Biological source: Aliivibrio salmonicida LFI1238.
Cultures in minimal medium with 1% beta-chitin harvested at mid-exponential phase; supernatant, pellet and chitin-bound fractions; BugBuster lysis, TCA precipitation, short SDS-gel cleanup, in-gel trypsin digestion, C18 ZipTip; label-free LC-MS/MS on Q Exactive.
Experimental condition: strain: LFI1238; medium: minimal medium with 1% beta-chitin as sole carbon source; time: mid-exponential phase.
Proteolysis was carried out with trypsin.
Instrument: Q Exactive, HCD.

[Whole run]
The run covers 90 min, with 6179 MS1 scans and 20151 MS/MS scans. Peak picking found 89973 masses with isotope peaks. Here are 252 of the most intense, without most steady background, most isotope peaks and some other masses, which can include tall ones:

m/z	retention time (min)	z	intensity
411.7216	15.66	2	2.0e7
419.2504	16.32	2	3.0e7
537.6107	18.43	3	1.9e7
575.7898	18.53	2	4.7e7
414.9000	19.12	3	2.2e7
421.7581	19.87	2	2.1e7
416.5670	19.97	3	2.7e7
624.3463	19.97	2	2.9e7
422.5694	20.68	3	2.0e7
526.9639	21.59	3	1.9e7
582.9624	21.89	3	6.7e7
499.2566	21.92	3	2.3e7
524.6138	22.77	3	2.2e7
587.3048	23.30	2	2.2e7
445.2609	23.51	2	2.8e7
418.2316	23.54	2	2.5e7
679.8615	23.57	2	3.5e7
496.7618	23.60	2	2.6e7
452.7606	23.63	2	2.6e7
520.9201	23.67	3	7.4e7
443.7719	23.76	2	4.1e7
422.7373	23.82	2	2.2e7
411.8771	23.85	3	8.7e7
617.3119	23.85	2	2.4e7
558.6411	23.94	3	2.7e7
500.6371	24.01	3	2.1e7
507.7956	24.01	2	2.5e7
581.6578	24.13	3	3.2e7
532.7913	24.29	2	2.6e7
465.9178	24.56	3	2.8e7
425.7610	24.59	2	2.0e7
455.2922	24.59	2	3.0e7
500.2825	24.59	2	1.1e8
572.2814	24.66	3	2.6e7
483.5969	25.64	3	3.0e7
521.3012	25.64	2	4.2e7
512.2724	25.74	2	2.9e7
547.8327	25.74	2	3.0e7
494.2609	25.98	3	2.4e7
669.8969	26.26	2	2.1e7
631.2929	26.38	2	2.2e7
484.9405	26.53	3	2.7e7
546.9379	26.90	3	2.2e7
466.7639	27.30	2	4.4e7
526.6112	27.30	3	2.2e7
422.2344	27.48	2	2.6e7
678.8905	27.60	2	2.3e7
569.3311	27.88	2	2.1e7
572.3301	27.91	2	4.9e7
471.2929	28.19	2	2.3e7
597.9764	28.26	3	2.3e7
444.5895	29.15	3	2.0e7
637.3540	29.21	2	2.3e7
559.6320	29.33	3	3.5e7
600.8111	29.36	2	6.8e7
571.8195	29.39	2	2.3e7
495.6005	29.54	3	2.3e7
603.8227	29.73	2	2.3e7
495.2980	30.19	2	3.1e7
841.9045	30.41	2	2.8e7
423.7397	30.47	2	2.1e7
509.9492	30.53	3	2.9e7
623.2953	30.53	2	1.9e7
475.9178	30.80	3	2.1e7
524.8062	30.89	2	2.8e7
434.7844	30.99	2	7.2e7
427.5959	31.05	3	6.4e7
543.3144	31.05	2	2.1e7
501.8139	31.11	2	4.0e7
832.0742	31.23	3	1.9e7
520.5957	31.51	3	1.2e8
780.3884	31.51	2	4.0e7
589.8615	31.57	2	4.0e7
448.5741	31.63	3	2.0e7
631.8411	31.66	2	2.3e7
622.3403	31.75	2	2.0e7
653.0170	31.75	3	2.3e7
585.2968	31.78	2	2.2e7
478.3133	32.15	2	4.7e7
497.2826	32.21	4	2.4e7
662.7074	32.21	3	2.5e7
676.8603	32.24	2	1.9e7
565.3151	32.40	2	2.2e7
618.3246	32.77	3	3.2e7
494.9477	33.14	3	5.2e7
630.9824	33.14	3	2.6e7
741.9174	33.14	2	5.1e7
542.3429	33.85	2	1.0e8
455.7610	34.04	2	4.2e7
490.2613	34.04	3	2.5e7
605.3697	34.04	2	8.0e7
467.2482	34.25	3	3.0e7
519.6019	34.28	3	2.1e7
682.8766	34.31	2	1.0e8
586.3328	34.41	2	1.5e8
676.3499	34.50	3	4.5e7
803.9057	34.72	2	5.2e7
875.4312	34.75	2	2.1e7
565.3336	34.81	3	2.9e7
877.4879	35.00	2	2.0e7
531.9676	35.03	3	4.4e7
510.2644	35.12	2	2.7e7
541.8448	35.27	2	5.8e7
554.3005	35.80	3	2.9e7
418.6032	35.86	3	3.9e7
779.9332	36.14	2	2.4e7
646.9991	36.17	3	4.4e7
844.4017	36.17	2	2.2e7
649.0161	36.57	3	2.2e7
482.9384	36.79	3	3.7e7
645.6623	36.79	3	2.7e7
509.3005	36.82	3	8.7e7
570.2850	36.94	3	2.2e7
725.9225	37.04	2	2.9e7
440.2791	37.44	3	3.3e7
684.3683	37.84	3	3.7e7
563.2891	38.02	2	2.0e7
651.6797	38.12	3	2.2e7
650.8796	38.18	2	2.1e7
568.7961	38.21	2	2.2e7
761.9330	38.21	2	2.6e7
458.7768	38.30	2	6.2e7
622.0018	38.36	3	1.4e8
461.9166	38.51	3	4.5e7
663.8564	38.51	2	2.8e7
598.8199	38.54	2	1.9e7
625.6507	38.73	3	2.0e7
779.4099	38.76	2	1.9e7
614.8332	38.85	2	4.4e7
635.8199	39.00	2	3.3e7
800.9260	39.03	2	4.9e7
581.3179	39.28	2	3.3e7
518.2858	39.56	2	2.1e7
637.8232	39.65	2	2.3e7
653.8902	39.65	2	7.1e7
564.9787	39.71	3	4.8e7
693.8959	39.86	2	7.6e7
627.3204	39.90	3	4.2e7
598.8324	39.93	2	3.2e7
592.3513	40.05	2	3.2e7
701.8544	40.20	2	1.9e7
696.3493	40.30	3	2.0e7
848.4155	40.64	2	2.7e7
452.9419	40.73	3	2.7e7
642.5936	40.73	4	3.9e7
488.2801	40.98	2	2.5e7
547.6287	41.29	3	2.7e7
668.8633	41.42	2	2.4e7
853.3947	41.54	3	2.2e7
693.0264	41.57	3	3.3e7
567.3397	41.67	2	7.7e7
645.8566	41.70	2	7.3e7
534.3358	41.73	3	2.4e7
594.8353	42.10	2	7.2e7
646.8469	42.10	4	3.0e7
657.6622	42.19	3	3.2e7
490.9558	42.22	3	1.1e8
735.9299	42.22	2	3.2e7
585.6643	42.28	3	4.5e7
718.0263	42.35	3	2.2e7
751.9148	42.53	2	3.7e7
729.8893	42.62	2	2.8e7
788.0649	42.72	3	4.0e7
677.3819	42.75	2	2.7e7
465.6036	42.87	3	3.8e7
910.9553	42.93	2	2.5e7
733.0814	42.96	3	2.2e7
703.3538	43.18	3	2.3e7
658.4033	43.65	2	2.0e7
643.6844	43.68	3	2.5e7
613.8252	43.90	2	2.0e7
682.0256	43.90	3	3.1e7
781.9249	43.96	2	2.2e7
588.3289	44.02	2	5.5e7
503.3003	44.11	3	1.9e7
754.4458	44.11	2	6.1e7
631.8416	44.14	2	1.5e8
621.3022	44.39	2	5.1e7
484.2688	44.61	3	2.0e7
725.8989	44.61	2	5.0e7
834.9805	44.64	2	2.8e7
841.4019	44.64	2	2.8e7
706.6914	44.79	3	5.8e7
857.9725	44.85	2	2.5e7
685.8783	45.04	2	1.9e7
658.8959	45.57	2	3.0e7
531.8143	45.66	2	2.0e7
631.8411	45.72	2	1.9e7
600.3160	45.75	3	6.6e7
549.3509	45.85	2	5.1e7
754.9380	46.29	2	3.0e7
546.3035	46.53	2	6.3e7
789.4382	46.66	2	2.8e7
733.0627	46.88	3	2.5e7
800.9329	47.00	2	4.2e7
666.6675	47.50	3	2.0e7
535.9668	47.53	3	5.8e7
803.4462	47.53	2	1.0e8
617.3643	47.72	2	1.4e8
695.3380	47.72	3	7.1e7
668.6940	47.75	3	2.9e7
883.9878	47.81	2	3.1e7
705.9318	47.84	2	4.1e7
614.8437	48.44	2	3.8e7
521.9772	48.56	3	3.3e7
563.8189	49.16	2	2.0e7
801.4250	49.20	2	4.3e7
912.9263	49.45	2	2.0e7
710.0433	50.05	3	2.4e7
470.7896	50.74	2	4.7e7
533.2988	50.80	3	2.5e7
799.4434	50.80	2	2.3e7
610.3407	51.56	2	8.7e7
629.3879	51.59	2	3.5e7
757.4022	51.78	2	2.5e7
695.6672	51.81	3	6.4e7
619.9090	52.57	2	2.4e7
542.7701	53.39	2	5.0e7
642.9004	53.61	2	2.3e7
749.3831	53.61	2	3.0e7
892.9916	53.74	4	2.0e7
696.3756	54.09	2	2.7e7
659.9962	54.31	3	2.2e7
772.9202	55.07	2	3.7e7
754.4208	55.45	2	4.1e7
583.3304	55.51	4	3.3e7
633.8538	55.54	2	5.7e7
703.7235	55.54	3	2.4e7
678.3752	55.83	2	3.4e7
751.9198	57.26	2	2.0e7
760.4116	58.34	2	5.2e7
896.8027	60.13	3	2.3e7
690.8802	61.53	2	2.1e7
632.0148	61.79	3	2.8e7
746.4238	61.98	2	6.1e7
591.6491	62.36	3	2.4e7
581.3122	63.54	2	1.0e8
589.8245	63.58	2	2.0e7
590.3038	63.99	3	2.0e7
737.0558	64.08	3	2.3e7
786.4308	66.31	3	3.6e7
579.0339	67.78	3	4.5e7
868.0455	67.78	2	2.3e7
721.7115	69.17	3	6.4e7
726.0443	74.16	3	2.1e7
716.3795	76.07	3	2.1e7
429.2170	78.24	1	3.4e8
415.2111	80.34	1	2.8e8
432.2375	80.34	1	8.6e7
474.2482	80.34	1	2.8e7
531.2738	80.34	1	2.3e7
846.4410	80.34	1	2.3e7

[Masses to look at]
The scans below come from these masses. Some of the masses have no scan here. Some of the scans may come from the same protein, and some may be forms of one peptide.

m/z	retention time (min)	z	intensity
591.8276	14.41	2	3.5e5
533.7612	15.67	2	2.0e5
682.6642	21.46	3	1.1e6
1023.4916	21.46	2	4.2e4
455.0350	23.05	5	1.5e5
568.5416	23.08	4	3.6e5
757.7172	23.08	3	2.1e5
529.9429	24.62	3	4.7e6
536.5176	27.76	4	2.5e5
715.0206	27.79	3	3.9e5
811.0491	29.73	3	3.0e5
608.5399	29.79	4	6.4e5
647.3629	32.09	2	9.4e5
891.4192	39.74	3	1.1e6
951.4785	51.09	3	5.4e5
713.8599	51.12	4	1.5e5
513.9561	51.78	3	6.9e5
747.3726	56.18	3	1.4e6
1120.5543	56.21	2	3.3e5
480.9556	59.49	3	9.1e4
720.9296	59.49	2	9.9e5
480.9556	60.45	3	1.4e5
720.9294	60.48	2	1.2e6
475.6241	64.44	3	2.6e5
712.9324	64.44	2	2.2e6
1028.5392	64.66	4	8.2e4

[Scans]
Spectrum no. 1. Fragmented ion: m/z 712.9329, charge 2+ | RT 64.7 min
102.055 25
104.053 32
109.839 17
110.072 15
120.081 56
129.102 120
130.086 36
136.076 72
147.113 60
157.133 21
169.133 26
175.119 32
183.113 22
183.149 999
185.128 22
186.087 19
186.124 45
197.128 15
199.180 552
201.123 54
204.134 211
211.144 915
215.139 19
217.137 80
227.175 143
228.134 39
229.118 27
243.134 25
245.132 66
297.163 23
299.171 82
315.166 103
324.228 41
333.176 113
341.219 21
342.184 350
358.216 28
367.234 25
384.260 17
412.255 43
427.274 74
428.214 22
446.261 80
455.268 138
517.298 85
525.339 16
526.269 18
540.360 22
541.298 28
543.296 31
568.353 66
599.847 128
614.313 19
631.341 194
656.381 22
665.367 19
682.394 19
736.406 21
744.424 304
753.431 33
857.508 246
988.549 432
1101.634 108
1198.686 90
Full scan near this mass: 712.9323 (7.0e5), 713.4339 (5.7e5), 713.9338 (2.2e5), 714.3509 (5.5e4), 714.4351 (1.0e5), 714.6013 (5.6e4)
Top candidate: LIPLMILNALEGK, 0.99
Source protein: dTDP-glucose 4,6-dehydratase (rmlB, B6EPD7)
Peak identities:
  102.055 imm. E
  104.053 imm. M
  129.102 y1-18
  130.086 y1-17
  147.113 y1
  157.133 int. AL-28
  183.149 int. IP-28
  185.128 int. AL
  186.087 int. NA
  186.124 y2-18
  199.180 a2
  204.134 y2
  211.144 int. IP
  215.139 int. LE-28
  217.137 int. LM-28
  227.175 b2
  228.134 int. LN
  243.134 int. LE
  245.132 int. LM
  299.171 int. LNA
  315.166 y3-18
  324.228 b3
  333.176 y3
  341.219 int. ILN
  342.184 int. PLM
  358.216 int. LMI
  412.255 int. ILNA
  428.214 int. NALE
  446.261 y4
  455.268 int. IPLM
  517.298 y5
  540.360 a5
  568.353 b5
  599.847 y11^2+
  614.313 y6-17
  631.341 y6
  682.394 int. PLMILN
  744.424 y7
  857.508 y8
  988.549 y9
  1101.634 y10
  1198.686 y11

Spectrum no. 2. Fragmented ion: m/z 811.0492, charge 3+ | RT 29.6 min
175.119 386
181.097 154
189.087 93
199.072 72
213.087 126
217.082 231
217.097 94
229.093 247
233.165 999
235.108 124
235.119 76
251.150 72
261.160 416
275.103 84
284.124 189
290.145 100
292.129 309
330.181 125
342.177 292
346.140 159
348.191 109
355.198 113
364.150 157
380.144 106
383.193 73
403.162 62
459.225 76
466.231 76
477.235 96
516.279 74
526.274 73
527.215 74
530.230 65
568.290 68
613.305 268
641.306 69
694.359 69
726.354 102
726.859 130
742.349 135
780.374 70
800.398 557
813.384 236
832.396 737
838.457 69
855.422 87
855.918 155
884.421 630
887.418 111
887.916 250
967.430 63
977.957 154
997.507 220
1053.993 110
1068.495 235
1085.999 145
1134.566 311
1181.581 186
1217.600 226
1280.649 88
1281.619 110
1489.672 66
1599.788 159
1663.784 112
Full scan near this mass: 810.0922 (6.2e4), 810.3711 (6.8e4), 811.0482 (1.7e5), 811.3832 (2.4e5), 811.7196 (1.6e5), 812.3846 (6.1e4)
Top candidate: IFSEYQPDAVM[+15.9949]HLAAESHVDR, 0.99
Source protein: dTDP-glucose 4,6-dehydratase (rmlB, B6EPD7)
Peak identities:
  175.119 y1
  189.087 int. SE-28
  199.072 int. SE-18
  213.087 int. PD
  217.082 int. SE
  217.097 int. FS-18
  233.165 a2
  235.108 int. FS
  251.150 int. HL
  261.160 b2
  284.124 int. PDA
  290.145 y2
  292.129 int. YQ
  330.181 b3-18
  346.140 int. FSE-18
  348.191 b3
  364.150 int. FSE
  380.144 int. SEY
  383.193 int. PDAV
  459.225 b4-18
  477.235 b4
  526.274 y4
  527.215 int. FSEY
  530.230 int. PDAVM[+15.9949]
  613.305 y5
  641.306 y11^2+
  694.359 y13-64^2+
  726.354 y13^2+
  726.859 y13^2+ iso1
  742.349 y6
  800.398 y15-64^2+
  813.384 y7
  832.396 y15^2+
  884.421 y8
  887.418 y16-18^2+
  887.916 y16-17^2+
  977.957 y17^2+
  997.507 y9
  1053.993 y19-64^2+
  1085.999 y19^2+
  1134.566 y10
  1217.600 y11-64
  1599.788 y15-64
  1663.784 y15

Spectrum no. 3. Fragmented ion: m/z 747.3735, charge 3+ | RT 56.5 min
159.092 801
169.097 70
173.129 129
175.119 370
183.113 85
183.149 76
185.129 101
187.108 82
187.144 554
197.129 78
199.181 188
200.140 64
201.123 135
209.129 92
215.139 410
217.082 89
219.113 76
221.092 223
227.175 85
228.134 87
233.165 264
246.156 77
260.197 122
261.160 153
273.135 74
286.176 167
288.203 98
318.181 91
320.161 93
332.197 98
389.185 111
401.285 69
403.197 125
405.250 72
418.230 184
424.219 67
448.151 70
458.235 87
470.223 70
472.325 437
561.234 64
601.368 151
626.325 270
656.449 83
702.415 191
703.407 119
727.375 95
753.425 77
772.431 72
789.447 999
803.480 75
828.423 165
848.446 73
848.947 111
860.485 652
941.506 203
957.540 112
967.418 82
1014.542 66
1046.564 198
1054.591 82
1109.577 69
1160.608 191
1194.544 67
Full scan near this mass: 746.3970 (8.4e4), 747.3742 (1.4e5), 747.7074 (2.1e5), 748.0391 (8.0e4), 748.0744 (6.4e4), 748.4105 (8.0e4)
Top candidate: YGVSITDAC[+57.0215]INWASTEALLR, 0.99
Source protein: Phospho-2-dehydro-3-deoxyheptonate aldolase (aroF, B6EGC3)
Peak identities:
  159.092 imm. W
  169.097 int. VS-18
  173.129 int. SI-28
  175.119 y1
  183.113 int. SI-18
  185.129 int. AL
  187.108 int. VS
  187.144 int. IT-28
  197.129 int. IT-18
  199.181 int. LL-28
  200.140 int. IN-28
  201.123 int. SI
  215.139 int. IT
  217.082 int. TD
  221.092 b2
  227.175 int. LL
  228.134 int. IN
  288.203 y2
  320.161 b3
  389.185 b4-18
  401.285 y3
  448.151 int. TDAC[+57.0215]
  472.325 y4
  601.368 y5
  702.415 y6
  789.447 y7
  860.485 y8
  967.418 b9
  1046.564 y9
  1160.608 y10
  1194.544 b11

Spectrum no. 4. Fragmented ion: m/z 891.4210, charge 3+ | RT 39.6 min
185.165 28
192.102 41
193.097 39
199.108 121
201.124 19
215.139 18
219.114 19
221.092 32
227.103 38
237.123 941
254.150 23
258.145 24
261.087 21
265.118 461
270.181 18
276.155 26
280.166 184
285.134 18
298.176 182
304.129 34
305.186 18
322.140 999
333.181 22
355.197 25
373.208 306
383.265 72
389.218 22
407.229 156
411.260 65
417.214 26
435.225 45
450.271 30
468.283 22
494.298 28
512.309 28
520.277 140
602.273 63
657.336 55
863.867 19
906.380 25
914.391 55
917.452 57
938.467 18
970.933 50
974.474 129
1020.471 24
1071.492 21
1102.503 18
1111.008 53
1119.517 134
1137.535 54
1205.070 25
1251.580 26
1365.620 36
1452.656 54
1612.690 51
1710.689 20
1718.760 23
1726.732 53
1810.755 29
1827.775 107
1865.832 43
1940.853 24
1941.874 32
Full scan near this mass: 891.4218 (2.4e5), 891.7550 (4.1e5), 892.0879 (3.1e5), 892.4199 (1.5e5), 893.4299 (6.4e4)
Top candidate: TYGLPTVITNC[+57.0215]SNNYGPYHFPEK, 0.98
Source protein: dTDP-glucose 4,6-dehydratase (rmlB, B6EPD7)
Peak identities:
  193.097 int. YG-28
  199.108 int. PT
  201.124 int. TV
  215.139 int. IT
  221.092 int. YG
  227.103 int. PE
  237.123 a2
  258.145 y2-18
  265.118 b2
  276.155 y2
  280.166 int. PTV-18
  285.134 int. HF
  298.176 int. PTV
  304.129 b3-18
  322.140 b3
  355.197 y3-18
  373.208 y3
  407.229 a4
  411.260 int. LPTV
  417.214 b4-18
  435.225 b4
  512.309 int. PTVIT
  520.277 y4
  657.336 y5
  863.867 y14^2+
  914.391 y15^2+
  917.452 y7
  970.933 y16^2+
  974.474 y8
  1020.471 y17^2+
  1111.008 y19-17^2+
  1119.517 y19^2+
  1137.535 y9
  1251.580 y10
  1365.620 y11
  1452.656 y12
  1612.690 y13
  1726.732 y14
  1810.755 y15-17
  1827.775 y15
  1940.853 y16

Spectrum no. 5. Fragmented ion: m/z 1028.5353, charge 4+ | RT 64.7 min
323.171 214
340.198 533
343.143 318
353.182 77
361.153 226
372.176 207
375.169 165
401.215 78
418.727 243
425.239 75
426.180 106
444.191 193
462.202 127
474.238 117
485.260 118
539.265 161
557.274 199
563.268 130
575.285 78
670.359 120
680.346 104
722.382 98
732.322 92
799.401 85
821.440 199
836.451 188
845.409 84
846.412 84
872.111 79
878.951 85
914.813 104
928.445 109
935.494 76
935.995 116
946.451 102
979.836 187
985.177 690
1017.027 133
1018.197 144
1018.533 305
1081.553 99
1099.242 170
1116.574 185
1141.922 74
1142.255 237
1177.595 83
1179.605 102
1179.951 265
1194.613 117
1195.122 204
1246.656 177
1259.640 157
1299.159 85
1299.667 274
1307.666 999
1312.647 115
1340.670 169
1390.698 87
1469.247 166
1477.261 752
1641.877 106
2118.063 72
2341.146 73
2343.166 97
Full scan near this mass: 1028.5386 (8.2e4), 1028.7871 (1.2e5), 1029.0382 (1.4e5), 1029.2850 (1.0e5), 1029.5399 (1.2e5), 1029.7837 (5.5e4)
Top candidate: TIC[+57.0215]SLLEELVPNKPEGVAQYLDLITYVTDRPGHDVR, 0.99
Source protein: dTDP-glucose 4,6-dehydratase (rmlB, B6EPD7)
Peak identities:
  340.198 int. PNK
  343.143 int. IC[+57.0215]S-18
  361.153 int. IC[+57.0215]S
  372.176 int. LEE
  375.169 b3
  418.727 y7^2+
  444.191 b4-18
  462.202 b4
  474.238 int. IC[+57.0215]SL
  485.260 int. LLEE
  557.274 b5-18
  575.285 b5
  670.359 b6-18
  680.346 y6
  799.401 b7-18
  821.440 y14^2+
  836.451 y7
  872.111 y23^3+
  878.951 y15^2+
  914.813 y24^3+
  928.445 b8-18
  935.494 y16^2+
  935.995 y16^2+ iso1
  946.451 b8
  985.177 y26^3+
  1017.027 y17^2+
  1018.197 y27^3+
  1018.533 y27^3+ iso1
  1116.574 y19^2+
  1141.922 y30^3+
  1142.255 y30^3+ iso1
  1194.613 y21^2+
  1195.122 y21^2+ iso1
  1299.159 y23-17^2+
  1299.667 y34^3+
  1307.666 y23^2+
  1477.261 y26^2+
  1641.877 y14

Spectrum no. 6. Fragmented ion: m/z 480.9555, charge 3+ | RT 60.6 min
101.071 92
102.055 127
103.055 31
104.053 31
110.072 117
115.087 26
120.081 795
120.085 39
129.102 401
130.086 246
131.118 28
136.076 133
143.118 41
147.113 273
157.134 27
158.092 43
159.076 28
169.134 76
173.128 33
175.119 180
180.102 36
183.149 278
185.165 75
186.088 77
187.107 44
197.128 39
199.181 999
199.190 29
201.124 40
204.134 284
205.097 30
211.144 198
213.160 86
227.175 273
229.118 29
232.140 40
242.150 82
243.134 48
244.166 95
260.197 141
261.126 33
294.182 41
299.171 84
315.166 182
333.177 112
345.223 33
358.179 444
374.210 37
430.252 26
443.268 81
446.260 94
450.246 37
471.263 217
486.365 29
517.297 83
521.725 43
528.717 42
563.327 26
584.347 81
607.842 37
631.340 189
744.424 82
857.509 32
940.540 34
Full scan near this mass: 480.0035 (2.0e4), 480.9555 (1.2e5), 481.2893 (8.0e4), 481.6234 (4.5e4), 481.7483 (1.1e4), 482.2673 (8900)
Against scan 1, this peptide measures about 15.99 Da heavier. Shared peaks include that scan's y1, y2, y3, y4, y5, y6, y7 and y8. Shifted by that mass, divided by the ion's charge: scan 1's b5 to 584.347, y11^2+ to 607.842.
Top candidate: LIPLM[+15.9949]ILNALEGK, 0.99
Source protein: dTDP-glucose 4,6-dehydratase (rmlB, B6EPD7)
Peak identities:
  102.055 imm. E
  104.053 imm. M
  129.102 y1-18
  130.086 y1-17
  147.113 y1
  187.107 y2-17
  199.181 a2
  204.134 y2
  227.175 b2
  299.171 int. LNA
  315.166 y3-18
  333.177 y3
  358.179 int. PLM[+15.9949]
  374.210 int. LM[+15.9949]I
  446.260 y4
  471.263 int. IPLM[+15.9949]
  517.297 y5
  584.347 b5
  607.842 y11^2+
  631.340 y6
  744.424 y7
  857.509 y8
  940.540 y9-64

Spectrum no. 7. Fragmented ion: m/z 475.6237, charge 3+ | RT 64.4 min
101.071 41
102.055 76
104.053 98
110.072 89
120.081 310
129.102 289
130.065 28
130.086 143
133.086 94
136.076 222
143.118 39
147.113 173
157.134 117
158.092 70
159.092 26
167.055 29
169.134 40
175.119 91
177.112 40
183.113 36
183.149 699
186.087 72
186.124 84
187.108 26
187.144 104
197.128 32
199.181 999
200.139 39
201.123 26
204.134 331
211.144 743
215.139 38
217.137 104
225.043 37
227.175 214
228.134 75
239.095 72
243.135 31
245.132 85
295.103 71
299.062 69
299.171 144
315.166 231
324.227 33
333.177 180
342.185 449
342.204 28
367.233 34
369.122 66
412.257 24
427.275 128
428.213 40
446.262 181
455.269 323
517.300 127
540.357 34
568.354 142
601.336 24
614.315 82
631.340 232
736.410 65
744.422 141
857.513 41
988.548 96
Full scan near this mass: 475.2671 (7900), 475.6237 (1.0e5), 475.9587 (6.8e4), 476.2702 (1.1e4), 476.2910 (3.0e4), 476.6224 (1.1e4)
Same neutral mass as scan 1, in a different charge state and at about the same time. Recurring here: scan 1's y2, y3, y4, y5, y6, y7, y8 and y9.
Top candidate: LIPLMILNALEGK, 0.99
Source protein: dTDP-glucose 4,6-dehydratase (rmlB, B6EPD7)
Peak identities:
  102.055 imm. E
  104.053 imm. M
  129.102 y1-18
  130.086 y1-17
  147.113 y1
  186.124 y2-18
  187.108 y2-17
  199.181 a2
  204.134 y2
  227.175 b2
  299.171 int. LNA
  315.166 y3-18
  324.227 b3
  333.177 y3
  342.185 int. PLM
  412.257 int. ILNA
  428.213 int. NALE
  446.262 y4
  455.269 int. IPLM
  517.300 y5
  540.357 a5
  568.354 b5
  614.315 y6-17
  631.340 y6
  744.422 y7
  857.513 y8
  988.548 y9

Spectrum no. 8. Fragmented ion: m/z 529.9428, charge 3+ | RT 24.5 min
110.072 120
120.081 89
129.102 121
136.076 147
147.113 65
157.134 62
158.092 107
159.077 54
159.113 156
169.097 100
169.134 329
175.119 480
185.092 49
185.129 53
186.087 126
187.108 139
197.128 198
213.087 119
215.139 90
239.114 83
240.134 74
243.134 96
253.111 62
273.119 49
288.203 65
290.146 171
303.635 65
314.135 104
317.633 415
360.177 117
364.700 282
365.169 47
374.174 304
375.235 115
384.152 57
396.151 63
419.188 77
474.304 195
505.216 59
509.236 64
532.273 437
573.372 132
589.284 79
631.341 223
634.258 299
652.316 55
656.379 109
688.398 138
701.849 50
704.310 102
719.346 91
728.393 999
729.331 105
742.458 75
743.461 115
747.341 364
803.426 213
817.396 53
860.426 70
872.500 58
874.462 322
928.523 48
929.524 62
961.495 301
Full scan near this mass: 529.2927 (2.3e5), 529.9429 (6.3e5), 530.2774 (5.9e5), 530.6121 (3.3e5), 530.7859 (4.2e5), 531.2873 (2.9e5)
Top candidate: HTHEELIPVLEDR, 0.99
Source protein: Phospho-2-dehydro-3-deoxyheptonate aldolase (aroF, B6EGC3)
Peak identities:
  110.072 imm. H
  158.092 y1-17
  169.134 int. PV-28
  175.119 y1
  197.128 int. PV
  215.139 int. EL-28
  239.114 b2
  243.134 int. EL
  253.111 b4^2+
  273.119 y2-17
  290.146 y2
  317.633 b5^2+
  364.700 y6^2+
  365.169 b6-18^2+
  374.174 b6^2+
  396.151 int. HEE
  419.188 y3
  505.216 b4
  509.236 int. HEEL
  532.273 y4
  631.341 y5
  634.258 b5
  719.346 a6
  728.393 y6
  729.331 b6-18
  747.341 b6
  860.426 b7
Probably co-isolated: KPM[+15.9949]ALVILDGYGHR (3+), giving y5 589.284, b6 656.379, y6 704.310, y7 817.396

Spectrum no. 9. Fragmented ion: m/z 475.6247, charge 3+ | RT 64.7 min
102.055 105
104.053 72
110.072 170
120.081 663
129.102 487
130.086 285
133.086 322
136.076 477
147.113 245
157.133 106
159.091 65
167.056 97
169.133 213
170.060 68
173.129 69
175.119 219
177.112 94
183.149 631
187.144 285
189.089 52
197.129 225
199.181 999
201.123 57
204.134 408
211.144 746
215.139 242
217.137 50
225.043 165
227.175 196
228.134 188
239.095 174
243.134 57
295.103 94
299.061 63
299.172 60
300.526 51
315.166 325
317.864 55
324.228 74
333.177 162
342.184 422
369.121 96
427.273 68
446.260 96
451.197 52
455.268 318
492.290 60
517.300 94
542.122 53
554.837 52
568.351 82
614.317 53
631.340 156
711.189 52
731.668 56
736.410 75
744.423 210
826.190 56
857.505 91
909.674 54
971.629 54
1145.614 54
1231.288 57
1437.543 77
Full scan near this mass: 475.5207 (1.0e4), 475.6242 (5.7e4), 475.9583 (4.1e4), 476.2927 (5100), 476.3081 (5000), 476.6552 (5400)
Same neutral mass as scan 1, at another charge and at about the same time. Shared peaks include scan 1's y1, y2, y3, y4, y5, y6, y7 and y8.
Top candidate: LIPLMILNALEGK, 0.99
Source protein: dTDP-glucose 4,6-dehydratase (rmlB, B6EPD7)
Peak identities:
  102.055 imm. E
  104.053 imm. M
  129.102 y1-18
  130.086 y1-17
  147.113 y1
  199.181 a2
  204.134 y2
  227.175 b2
  299.172 int. LNA
  315.166 y3-18
  324.228 b3
  333.177 y3
  342.184 int. PLM
  446.260 y4
  455.268 int. IPLM
  517.300 y5
  568.351 b5
  614.317 y6-17
  631.340 y6
  744.423 y7
  857.505 y8

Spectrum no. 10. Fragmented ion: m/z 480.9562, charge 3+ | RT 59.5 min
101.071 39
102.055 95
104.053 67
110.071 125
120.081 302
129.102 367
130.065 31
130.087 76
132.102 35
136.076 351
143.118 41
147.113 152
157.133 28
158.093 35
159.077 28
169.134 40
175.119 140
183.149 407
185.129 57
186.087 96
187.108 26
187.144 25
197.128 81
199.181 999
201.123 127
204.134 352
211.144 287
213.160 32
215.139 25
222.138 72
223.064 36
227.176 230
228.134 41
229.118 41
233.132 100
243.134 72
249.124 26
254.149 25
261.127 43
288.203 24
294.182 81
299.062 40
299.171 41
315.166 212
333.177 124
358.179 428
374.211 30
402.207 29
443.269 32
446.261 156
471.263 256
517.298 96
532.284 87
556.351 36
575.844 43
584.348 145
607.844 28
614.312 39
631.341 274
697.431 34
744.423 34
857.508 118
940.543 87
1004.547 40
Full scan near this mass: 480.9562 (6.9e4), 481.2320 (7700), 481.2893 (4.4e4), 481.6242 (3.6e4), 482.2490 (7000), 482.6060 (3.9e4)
The same precursor as scan 6. Shared peaks include scan 6's y2, y3, y4, y5, y6, y7, y8 and y11^2+.
Top candidate: LIPLM[+15.9949]ILNALEGK, 0.99
Source protein: dTDP-glucose 4,6-dehydratase (rmlB, B6EPD7)
Peak identities:
  102.055 imm. E
  104.053 imm. M
  129.102 y1-18
  130.087 y1-17
  147.113 y1
  157.133 int. AL-28
  158.093 int. NA-28
  183.149 int. IP-28
  185.129 int. AL
  186.087 int. NA
  187.108 y2-17
  199.181 a2
  204.134 y2
  211.144 int. IP
  215.139 int. LE-28
  227.176 b2
  228.134 int. LN
  233.132 int. LM[+15.9949]-28
  243.134 int. LE
  261.127 int. LM[+15.9949]
  299.171 int. LNA
  315.166 y3-18
  333.177 y3
  358.179 int. PLM[+15.9949]
  374.211 int. LM[+15.9949]I
  446.261 y4
  471.263 int. IPLM[+15.9949]
  517.298 y5
  556.351 a5
  575.844 y11-64^2+
  584.348 b5
  607.844 y11^2+
  614.312 y6-17
  631.341 y6
  697.431 b6
  744.423 y7
  857.508 y8
  940.543 y9-64
  1004.547 y9

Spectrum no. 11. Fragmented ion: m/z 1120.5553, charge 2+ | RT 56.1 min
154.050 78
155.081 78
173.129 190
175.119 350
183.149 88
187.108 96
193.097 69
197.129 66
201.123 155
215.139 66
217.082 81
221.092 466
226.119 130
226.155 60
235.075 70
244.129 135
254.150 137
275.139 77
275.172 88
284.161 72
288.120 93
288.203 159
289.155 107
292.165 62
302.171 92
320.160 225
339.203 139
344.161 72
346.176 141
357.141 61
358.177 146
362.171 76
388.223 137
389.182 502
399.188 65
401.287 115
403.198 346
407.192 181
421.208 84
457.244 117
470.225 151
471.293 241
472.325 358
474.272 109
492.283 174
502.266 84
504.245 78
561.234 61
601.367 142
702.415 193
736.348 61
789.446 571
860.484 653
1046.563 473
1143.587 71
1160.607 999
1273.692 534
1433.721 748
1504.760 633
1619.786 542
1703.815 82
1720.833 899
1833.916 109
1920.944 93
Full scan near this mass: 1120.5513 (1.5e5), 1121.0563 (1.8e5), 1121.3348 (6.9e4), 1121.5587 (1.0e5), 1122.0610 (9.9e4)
The same neutral mass as scan 3, in a different charge state and at about the same time. The peaks in common include that scan's y3, y4, y5, y6, y7, y8, y9 and y10.
Top candidate: YGVSITDAC[+57.0215]INWASTEALLR, 0.99
Source protein: Phospho-2-dehydro-3-deoxyheptonate aldolase (aroF, B6EGC3)
Peak identities:
  173.129 int. SI-28
  175.119 y1
  187.108 int. VS
  193.097 a2
  197.129 int. IT-18
  201.123 int. SI
  215.139 int. IT
  217.082 int. TD
  221.092 b2
  226.119 int. GVS-18
  244.129 int. GVS
  284.161 int. SIT-18
  288.120 int. TDA
  288.203 y2
  292.165 a3
  302.171 int. SIT
  320.160 b3
  389.182 b4-18
  401.287 y3
  407.192 b4
  472.325 y4
  502.266 b5-18
  601.367 y5
  702.415 y6
  736.348 b7
  789.446 y7
  860.484 y8
  1046.563 y9
  1143.587 y10-17
  1160.607 y10
  1273.692 y11
  1433.721 y12
  1504.760 y13
  1619.786 y14
  1703.815 y15-17
  1720.833 y15
  1833.916 y16
  1920.944 y17

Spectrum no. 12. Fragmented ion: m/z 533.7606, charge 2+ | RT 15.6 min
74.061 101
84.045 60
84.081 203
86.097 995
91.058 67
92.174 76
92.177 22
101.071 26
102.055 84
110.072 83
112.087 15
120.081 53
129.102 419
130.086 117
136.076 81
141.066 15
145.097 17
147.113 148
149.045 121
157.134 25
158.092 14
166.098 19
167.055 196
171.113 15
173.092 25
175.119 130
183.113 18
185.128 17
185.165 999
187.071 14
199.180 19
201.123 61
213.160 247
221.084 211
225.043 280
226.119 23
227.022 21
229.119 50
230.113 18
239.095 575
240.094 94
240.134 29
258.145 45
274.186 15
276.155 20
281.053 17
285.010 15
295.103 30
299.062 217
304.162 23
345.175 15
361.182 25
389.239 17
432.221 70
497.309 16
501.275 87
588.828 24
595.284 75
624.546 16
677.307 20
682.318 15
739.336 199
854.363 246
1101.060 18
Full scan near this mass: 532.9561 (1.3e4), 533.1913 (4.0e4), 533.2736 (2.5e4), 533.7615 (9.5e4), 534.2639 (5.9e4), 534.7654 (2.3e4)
Top candidate: VLDGSYAGER, 0.99
Source protein: dTDP-glucose 4,6-dehydratase (rmlB, B6EPD7)
Peak identities:
  84.045 imm. E-18
  86.097 imm. L/I
  102.055 imm. E
  112.087 imm. R-17
  136.076 imm. Y
  158.092 y1-17
  175.119 y1
  185.165 a2
  187.071 int. GE
  201.123 int. LD-28
  213.160 b2
  229.119 int. LD
  304.162 y2
  361.182 y3
  432.221 y4
  595.284 y5
  682.318 y6
  739.336 y7
  854.363 y8

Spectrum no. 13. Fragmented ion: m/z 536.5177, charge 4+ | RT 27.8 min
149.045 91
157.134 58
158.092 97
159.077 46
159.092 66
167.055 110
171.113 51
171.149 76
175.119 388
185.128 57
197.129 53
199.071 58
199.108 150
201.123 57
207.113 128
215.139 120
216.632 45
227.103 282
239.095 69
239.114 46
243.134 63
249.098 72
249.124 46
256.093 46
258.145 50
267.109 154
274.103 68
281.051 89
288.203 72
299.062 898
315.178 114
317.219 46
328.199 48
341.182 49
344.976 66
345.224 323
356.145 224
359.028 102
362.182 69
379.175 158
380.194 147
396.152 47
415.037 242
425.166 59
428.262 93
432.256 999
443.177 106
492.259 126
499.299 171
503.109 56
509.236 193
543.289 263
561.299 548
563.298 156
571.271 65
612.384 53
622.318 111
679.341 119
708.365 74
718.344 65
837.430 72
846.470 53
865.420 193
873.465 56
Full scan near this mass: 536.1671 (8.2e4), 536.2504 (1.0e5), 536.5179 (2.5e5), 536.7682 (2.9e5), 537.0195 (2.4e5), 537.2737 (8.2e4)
Top candidate: IEHELGWKPEESFESGIR, 0.99
Source protein: dTDP-glucose 4,6-dehydratase (rmlB, B6EPD7)
Peak identities:
  158.092 y1-17
  159.092 imm. W
  171.113 int. LG
  175.119 y1
  199.108 int. PE-28
  215.139 a2
  216.632 y4^2+
  227.103 int. PE
  239.114 int. EH-28
  243.134 b2
  249.098 int. EH-18
  258.145 int. SGI
  267.109 int. EH
  288.203 y2
  328.199 y3-17
  345.224 y3
  356.145 int. PEE
  362.182 b3-18
  380.194 b3
  396.152 int. EHE
  432.256 y4
  443.177 int. PEES
  509.236 b4
  543.289 y5-18
  561.299 y5
  571.271 b14^3+
  622.318 b5
  679.341 b6
  708.365 y6
  718.344 b12^2+
  837.430 a7
  865.420 b7
Probably co-isolated: ASDVDAENELALGM[+15.9949]R (3+), giving b2 159.077, b3 274.103, y3 379.175, y4 492.259, y5 563.298

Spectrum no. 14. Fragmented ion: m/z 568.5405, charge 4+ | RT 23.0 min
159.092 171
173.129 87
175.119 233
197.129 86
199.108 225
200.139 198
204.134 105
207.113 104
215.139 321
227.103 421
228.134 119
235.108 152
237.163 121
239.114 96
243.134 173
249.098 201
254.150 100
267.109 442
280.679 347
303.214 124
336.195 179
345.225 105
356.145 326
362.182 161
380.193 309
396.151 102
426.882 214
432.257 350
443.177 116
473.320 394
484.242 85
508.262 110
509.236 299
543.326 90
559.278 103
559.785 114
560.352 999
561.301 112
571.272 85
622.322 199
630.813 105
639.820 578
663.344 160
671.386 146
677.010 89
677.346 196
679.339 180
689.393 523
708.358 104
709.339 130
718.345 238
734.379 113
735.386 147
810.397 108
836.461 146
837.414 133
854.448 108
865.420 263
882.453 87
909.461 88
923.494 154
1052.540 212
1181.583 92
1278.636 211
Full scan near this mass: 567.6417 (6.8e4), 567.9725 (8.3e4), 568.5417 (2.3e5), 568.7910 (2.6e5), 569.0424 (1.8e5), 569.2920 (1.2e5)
Against scan 13, this peptide measures about 128.09 Da heavier. The peaks in common include scan 13's b2, b3, b4, b5, b6, b7, b12^2+ and b14^3+. Shifted by that mass, divided by the ion's charge: scan 13's y1 to 303.214 (y2 here), y3 to 473.320 (y4 here), y4 to 560.352 (y5 here), y4^2+ to 280.679 (y5^2+ here), y5 to 689.393 (y6 here).
Top candidate: IEHELGWKPEESFESGIRK, 0.99
Source protein: dTDP-glucose 4,6-dehydratase (rmlB, B6EPD7)
Peak identities:
  159.092 imm. W
  199.108 int. PE-28
  200.139 y3-17^2+
  207.113 int. SF-28
  215.139 a2
  227.103 int. PE
  235.108 int. SF
  237.163 y4^2+
  239.114 int. EH-28
  243.134 b2
  249.098 int. EH-18
  267.109 int. EH
  280.679 y5^2+
  303.214 y2
  336.195 y6-18^2+
  356.145 int. PEE
  362.182 b3-18
  380.193 b3
  396.151 int. EHE
  426.882 y11^3+
  443.177 int. PEES
  473.320 y4
  484.242 int. KPEE
  509.236 b4
  543.326 y5-17
  560.352 y5
  571.272 b14^3+
  622.322 b5
  630.813 y11-18^2+
  639.820 y11^2+
  671.386 y6-18
  677.010 y17^3+
  677.346 y17^3+ iso1
  679.339 b6
  689.393 y6
  709.339 b12-18^2+
  718.345 b12^2+
  836.461 y7
  865.420 b7
  923.494 y8
  1052.540 y9
  1181.583 y10
  1278.636 y11

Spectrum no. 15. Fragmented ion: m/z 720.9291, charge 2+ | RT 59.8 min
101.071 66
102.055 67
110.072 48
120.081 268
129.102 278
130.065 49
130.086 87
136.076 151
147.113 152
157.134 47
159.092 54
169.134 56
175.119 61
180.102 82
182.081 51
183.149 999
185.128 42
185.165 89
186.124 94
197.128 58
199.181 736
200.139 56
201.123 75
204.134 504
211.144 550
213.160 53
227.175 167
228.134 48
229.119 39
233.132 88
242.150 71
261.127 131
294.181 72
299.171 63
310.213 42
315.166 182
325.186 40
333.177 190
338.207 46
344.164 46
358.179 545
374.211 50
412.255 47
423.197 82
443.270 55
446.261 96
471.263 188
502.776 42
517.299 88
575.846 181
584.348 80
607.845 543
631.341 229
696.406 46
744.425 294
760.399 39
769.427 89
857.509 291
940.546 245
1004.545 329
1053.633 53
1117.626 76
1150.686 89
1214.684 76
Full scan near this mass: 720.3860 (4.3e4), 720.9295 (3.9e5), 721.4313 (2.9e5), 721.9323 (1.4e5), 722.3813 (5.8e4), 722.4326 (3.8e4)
The same neutral mass as scan 6, in a different charge state. Recurring here: that scan's y2, y3, y4, y5, y6, y7, y8 and y11^2+.
Top candidate: LIPLM[+15.9949]ILNALEGK, 0.99
Source protein: dTDP-glucose 4,6-dehydratase (rmlB, B6EPD7)
Peak identities:
  102.055 imm. E
  129.102 y1-18
  130.086 y1-17
  147.113 y1
  157.134 int. AL-28
  183.149 int. IP-28
  185.128 int. AL
  186.124 y2-18
  199.181 a2
  200.139 int. LN-28
  204.134 y2
  211.144 int. IP
  227.175 b2
  228.134 int. LN
  233.132 int. LM[+15.9949]-28
  261.127 int. LM[+15.9949]
  299.171 int. LNA
  315.166 y3-18
  333.177 y3
  358.179 int. PLM[+15.9949]
  374.211 int. LM[+15.9949]I
  412.255 int. ILNA
  446.261 y4
  471.263 int. IPLM[+15.9949]
  502.776 y9^2+
  517.299 y5
  575.846 y11-64^2+
  584.348 b5
  607.845 y11^2+
  631.341 y6
  744.425 y7
  857.509 y8
  940.546 y9-64
  1004.545 y9
  1053.633 y10-64
  1117.626 y10
  1150.686 y11-64
  1214.684 y11

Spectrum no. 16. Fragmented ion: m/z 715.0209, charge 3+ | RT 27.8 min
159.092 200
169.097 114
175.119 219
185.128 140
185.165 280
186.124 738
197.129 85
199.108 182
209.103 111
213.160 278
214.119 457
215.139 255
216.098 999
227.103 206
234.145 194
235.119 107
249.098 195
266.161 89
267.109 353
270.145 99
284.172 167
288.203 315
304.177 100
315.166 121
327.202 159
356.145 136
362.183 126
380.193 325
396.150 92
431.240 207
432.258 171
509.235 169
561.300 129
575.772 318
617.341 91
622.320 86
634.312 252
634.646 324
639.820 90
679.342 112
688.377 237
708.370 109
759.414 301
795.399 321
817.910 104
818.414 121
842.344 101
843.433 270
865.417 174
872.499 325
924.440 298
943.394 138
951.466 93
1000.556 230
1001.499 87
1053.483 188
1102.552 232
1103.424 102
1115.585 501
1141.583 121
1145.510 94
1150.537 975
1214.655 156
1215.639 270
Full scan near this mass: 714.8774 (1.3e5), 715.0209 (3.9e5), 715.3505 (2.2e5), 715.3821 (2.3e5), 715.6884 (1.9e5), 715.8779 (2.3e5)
The same neutral mass as scan 13, in a different charge state and at about the same time. Shared peaks include that scan's b5, b6, b7, y1, y2, y4, y5 and y6.
Top candidate: IEHELGWKPEESFESGIR, 0.99
Source protein: dTDP-glucose 4,6-dehydratase (rmlB, B6EPD7)
Peak identities:
  159.092 imm. W
  175.119 y1
  215.139 a2
  288.203 y2
  356.145 int. PEE
  362.183 b3-18
  380.193 b3
  396.150 int. EHE
  432.258 y4
  509.235 b4
  561.300 y5
  575.772 y10^2+
  622.320 b5
  634.312 y16^3+
  634.646 y16^3+ iso1
  639.820 y11^2+
  679.342 b6
  708.370 y6
  795.399 y7
  817.910 y14^2+
  818.414 y14^2+ iso1
  865.417 b7
  924.440 y8
  1053.483 y9
  1150.537 y10
Probably co-isolated: NVLTGTPHIFDSK (2+), giving b2 214.119, y2 234.145, b3 327.202, y7 843.433, y9 1001.499, y10 1102.552, y11 1215.639

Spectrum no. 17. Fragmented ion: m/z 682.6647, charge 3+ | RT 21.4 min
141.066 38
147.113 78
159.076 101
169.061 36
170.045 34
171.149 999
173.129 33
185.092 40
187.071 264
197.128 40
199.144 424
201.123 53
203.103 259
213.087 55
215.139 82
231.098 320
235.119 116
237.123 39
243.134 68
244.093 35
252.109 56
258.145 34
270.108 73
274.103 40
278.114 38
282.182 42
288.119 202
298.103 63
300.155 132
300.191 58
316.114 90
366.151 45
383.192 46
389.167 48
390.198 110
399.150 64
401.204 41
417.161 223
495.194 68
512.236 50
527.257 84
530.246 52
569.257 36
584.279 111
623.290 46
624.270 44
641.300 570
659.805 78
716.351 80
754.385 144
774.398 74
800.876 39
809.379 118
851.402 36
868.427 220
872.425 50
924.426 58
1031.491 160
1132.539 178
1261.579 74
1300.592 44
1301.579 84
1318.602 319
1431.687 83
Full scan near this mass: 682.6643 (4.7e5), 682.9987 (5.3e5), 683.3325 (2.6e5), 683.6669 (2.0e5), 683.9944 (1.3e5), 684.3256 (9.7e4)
Top candidate: VVTEGEIGETYNIGGHNEK, 0.99
Source protein: dTDP-glucose 4,6-dehydratase (rmlB, B6EPD7)
Peak identities:
  147.113 y1
  159.076 int. EG-28
  169.061 int. EG-18
  171.149 a2
  173.129 int. VT-28
  187.071 int. EG
  199.144 b2
  201.123 int. VT
  203.103 int. TE-28
  213.087 int. TE-18
  215.139 int. EI-28
  231.098 int. TE
  243.134 int. EI
  244.093 int. NE
  252.109 int. HN
  258.145 y2-18
  270.108 int. TEG-18
  278.114 int. YN
  282.182 b3-18
  288.119 int. TEG
  298.103 int. EGE-18
  300.155 int. GEI
  300.191 b3
  316.114 int. EGE
  366.151 int. GGHN
  390.198 y3
  401.204 int. IGET
  417.161 int. TEGE
  527.257 y4
  584.279 y5
  623.290 y6-18
  624.270 y6-17
  641.300 y6
  659.805 y12^2+
  716.351 y13^2+
  754.385 y7
  809.379 y15^2+
  851.402 y8-17
  868.427 y8
  924.426 y17^2+
  1031.491 y9
  1132.539 y10
  1261.579 y11
  1300.592 y12-18
  1301.579 y12-17
  1318.602 y12
  1431.687 y13

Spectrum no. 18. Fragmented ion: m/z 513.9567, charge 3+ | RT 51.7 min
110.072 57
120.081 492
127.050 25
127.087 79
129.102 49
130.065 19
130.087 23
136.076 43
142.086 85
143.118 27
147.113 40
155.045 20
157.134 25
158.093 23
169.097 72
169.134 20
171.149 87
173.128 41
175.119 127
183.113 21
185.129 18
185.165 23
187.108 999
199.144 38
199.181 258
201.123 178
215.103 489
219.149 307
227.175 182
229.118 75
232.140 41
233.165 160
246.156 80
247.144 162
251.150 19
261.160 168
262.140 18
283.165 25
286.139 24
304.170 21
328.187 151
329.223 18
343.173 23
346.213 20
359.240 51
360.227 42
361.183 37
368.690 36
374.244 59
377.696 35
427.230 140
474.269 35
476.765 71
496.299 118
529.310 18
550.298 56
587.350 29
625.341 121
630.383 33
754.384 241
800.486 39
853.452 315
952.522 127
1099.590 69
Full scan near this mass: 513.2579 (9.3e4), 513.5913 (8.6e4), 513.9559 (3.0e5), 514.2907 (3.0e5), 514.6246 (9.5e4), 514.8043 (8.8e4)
Top candidate: DVLLFVVEEHLAR, 0.99
Source protein: Nitrogen regulatory protein P-II (VSAL_II0166, B6EQE8)
Peak identities:
  110.072 imm. H
  120.081 imm. F
  157.134 int. LA-28
  158.093 y1-17
  171.149 int. VV-28
  175.119 y1
  185.129 int. LA
  187.108 a2
  199.144 int. VV
  199.181 int. LL-28
  201.123 int. VE-28
  215.103 b2
  219.149 int. FV-28
  227.175 int. LL
  229.118 int. VE
  233.165 int. LF-28
  246.156 y2
  247.144 int. FV
  251.150 int. HL
  261.160 int. LF
  304.170 y5-18^2+
  328.187 b3
  346.213 int. FVV
  359.240 y3
  360.227 int. LFV
  368.690 y6-18^2+
  374.244 int. LLF
  377.696 y6^2+
  427.230 y7^2+
  476.765 y8^2+
  496.299 y4
  550.298 y9^2+
  625.341 y5
  754.384 y6
  853.452 y7
  952.522 y8
  1099.590 y9

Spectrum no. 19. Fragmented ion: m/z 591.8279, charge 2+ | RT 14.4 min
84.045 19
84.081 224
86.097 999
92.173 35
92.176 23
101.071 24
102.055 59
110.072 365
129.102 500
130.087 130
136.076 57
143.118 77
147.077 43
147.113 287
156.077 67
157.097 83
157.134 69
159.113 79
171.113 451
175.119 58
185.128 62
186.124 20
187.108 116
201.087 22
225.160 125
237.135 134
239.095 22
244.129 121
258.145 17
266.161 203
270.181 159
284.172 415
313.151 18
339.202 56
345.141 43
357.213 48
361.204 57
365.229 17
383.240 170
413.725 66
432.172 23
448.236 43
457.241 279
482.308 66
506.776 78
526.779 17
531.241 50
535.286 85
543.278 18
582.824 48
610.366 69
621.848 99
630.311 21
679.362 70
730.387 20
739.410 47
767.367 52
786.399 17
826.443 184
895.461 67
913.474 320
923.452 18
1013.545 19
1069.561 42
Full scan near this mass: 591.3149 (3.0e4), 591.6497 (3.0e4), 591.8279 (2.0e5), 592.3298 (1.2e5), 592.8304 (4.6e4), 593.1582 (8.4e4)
Top candidate: LGVSSEQVVHK, 0.99
Source protein: dTDP-glucose 4,6-dehydratase (rmlB, B6EPD7)
Peak identities:
  84.045 imm. E-18
  84.081 imm. K-17
  86.097 imm. L/I
  101.071 imm. Q
  102.055 imm. E
  110.072 imm. H
  129.102 y1-18
  130.087 y1-17
  143.118 a2
  147.113 y1
  157.097 int. GV
  159.113 int. VS-28
  171.113 b2
  187.108 int. VS
  237.135 int. VH
  244.129 int. GVS
  266.161 y2-18
  270.181 b3
  284.172 y2
  339.202 b4-18
  345.141 int. SEQ
  357.213 b4
  361.204 y6-18^2+
  365.229 y3-18
  383.240 y3
  413.725 y7^2+
  432.172 int. SSEQ
  448.236 y8-18^2+
  457.241 y8^2+
  482.308 y4
  506.776 y9^2+
  535.286 y10^2+
  582.824 parent-18^2+
  610.366 y5
  739.410 y6
  826.443 y7
  895.461 y8-18
  913.474 y8
  1069.561 y10

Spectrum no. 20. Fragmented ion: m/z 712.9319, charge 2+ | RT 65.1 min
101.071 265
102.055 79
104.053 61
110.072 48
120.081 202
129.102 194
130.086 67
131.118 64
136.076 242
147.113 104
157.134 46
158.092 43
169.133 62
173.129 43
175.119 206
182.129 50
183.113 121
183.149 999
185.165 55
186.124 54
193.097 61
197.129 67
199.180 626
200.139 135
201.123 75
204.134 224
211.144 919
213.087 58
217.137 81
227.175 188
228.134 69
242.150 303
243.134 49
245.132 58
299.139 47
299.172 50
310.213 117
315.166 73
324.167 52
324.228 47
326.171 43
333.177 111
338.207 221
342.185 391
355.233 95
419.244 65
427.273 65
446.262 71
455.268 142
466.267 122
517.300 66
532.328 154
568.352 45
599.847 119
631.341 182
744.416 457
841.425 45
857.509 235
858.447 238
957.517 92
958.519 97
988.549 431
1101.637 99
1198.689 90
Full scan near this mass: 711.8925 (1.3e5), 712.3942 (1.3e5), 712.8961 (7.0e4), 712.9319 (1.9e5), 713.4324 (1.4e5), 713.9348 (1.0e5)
The same neutral mass as scan 7, at another charge. Recurring here: that scan's y1, y2, y3, y4, y5, y6, y8 and y9.
Top candidate: LIPLMILNALEGK, 0.99
Source protein: dTDP-glucose 4,6-dehydratase (rmlB, B6EPD7)
Peak identities:
  102.055 imm. E
  104.053 imm. M
  129.102 y1-18
  130.086 y1-17
  147.113 y1
  186.124 y2-18
  199.180 a2
  204.134 y2
  227.175 b2
  299.172 int. LNA
  315.166 y3-18
  324.228 b3
  333.177 y3
  342.185 int. PLM
  446.262 y4
  455.268 int. IPLM
  517.300 y5
  568.352 b5
  599.847 y11^2+
  631.341 y6
  857.509 y8
  988.549 y9
  1101.637 y10
  1198.689 y11

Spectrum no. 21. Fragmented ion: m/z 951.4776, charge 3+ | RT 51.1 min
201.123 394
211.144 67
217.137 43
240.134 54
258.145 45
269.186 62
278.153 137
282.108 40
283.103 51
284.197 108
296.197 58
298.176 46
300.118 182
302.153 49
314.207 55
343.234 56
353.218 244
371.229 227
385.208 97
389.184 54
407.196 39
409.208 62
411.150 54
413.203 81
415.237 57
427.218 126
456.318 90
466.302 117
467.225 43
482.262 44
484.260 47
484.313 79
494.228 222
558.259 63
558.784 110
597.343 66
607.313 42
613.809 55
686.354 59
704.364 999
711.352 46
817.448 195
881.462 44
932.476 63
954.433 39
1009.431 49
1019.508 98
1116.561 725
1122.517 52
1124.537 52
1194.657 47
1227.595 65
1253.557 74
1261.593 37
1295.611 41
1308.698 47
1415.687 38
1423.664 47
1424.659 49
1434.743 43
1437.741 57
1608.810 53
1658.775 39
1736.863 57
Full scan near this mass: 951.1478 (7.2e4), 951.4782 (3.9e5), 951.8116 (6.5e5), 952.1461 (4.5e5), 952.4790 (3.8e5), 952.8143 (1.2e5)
Top candidate: SIIGLMIESHLNEGNQPSDIPLSEMK, 0.99
Source protein: Phospho-2-dehydro-3-deoxyheptonate aldolase (aroF, B6EGC3)
Peak identities:
  201.123 b2
  211.144 int. IP
  278.153 y2
  282.108 int. PSD-18
  284.197 int. IIG
  296.197 b3-18
  298.176 int. PLS
  300.118 int. PSD
  302.153 int. GLM
  314.207 b3
  343.234 a4
  353.218 b4-18
  371.229 b4
  389.184 y3-18
  407.196 y3
  413.203 int. PSDI
  415.237 int. IGLM
  427.218 int. PLSE
  456.318 a5
  466.302 b5-18
  467.225 int. IESH
  484.313 b5
  494.228 y4
  558.259 int. PLSEM
  558.784 y10^2+
  597.343 b6-18
  607.313 y5
  613.809 y11-18^2+
  686.354 y6-18
  704.364 y6
  817.448 y7
  932.476 y8
  1019.508 y9
  1116.561 y10
  1194.657 b11
  1227.595 y11-17
  1261.593 y23-17^2+
  1308.698 b12
  1415.687 y13
  1437.741 b13
  1608.810 b15
  1658.775 y15
  1736.863 b16

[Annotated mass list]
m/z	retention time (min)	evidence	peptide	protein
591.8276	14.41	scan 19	LGVSSEQVVHK	rmlB
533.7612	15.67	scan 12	VLDGSYAGER	rmlB
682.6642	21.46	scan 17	VVTEGEIGETYNIGGHNEK	rmlB
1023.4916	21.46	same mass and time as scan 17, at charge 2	VVTEGEIGETYNIGGHNEK	rmlB
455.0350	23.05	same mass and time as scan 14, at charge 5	IEHELGWKPEESFESGIRK	rmlB
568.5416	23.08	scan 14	IEHELGWKPEESFESGIRK	rmlB
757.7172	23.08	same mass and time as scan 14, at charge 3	IEHELGWKPEESFESGIRK	rmlB
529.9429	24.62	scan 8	HTHEELIPVLEDR	aroF
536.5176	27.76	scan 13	IEHELGWKPEESFESGIR	rmlB
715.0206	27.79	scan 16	IEHELGWKPEESFESGIR	rmlB
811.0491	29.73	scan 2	IFSEYQPDAVM[+15.9949]HLAAESHVDR	rmlB
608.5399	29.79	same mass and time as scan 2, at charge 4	IFSEYQPDAVM[+15.9949]HLAAESHVDR	rmlB
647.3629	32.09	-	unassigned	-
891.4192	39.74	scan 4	TYGLPTVITNC[+57.0215]SNNYGPYHFPEK	rmlB
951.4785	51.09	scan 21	SIIGLMIESHLNEGNQPSDIPLSEMK	aroF
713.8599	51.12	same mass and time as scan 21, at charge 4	SIIGLMIESHLNEGNQPSDIPLSEMK	aroF
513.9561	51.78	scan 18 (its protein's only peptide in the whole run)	DVLLFVVEEHLAR	Nitrogen regulatory protein P-II (B6EQE8) (rests on one peptide)
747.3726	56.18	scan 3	YGVSITDAC[+57.0215]INWASTEALLR	aroF
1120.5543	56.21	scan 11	YGVSITDAC[+57.0215]INWASTEALLR	aroF
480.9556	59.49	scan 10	LIPLM[+15.9949]ILNALEGK	rmlB
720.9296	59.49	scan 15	LIPLM[+15.9949]ILNALEGK	rmlB
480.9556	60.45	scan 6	LIPLM[+15.9949]ILNALEGK	rmlB
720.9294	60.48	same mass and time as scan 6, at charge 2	LIPLM[+15.9949]ILNALEGK	rmlB
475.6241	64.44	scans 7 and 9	LIPLMILNALEGK	rmlB
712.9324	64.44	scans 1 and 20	LIPLMILNALEGK	rmlB
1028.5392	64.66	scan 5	TIC[+57.0215]SLLEELVPNKPEGVAQYLDLITYVTDRPGHDVR	rmlB

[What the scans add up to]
- Scans 1, 2, 4, 5, 6, 7, 9, 10, 12, 13, 14, 15, 16, 17, 19 and 20: 9 peptides of dTDP-glucose 4,6-dehydratase (rmlB, B6EPD7). These scans cover residues 68-88, 176-211, 238-256, 264-299, 307-325 and 340-360 of its 363 residues.
- Scans 3, 8, 11 and 21: 3 peptides of Phospho-2-dehydro-3-deoxyheptonate aldolase (aroF, B6EGC3). These scans cover residues 296-354 of its 357 residues.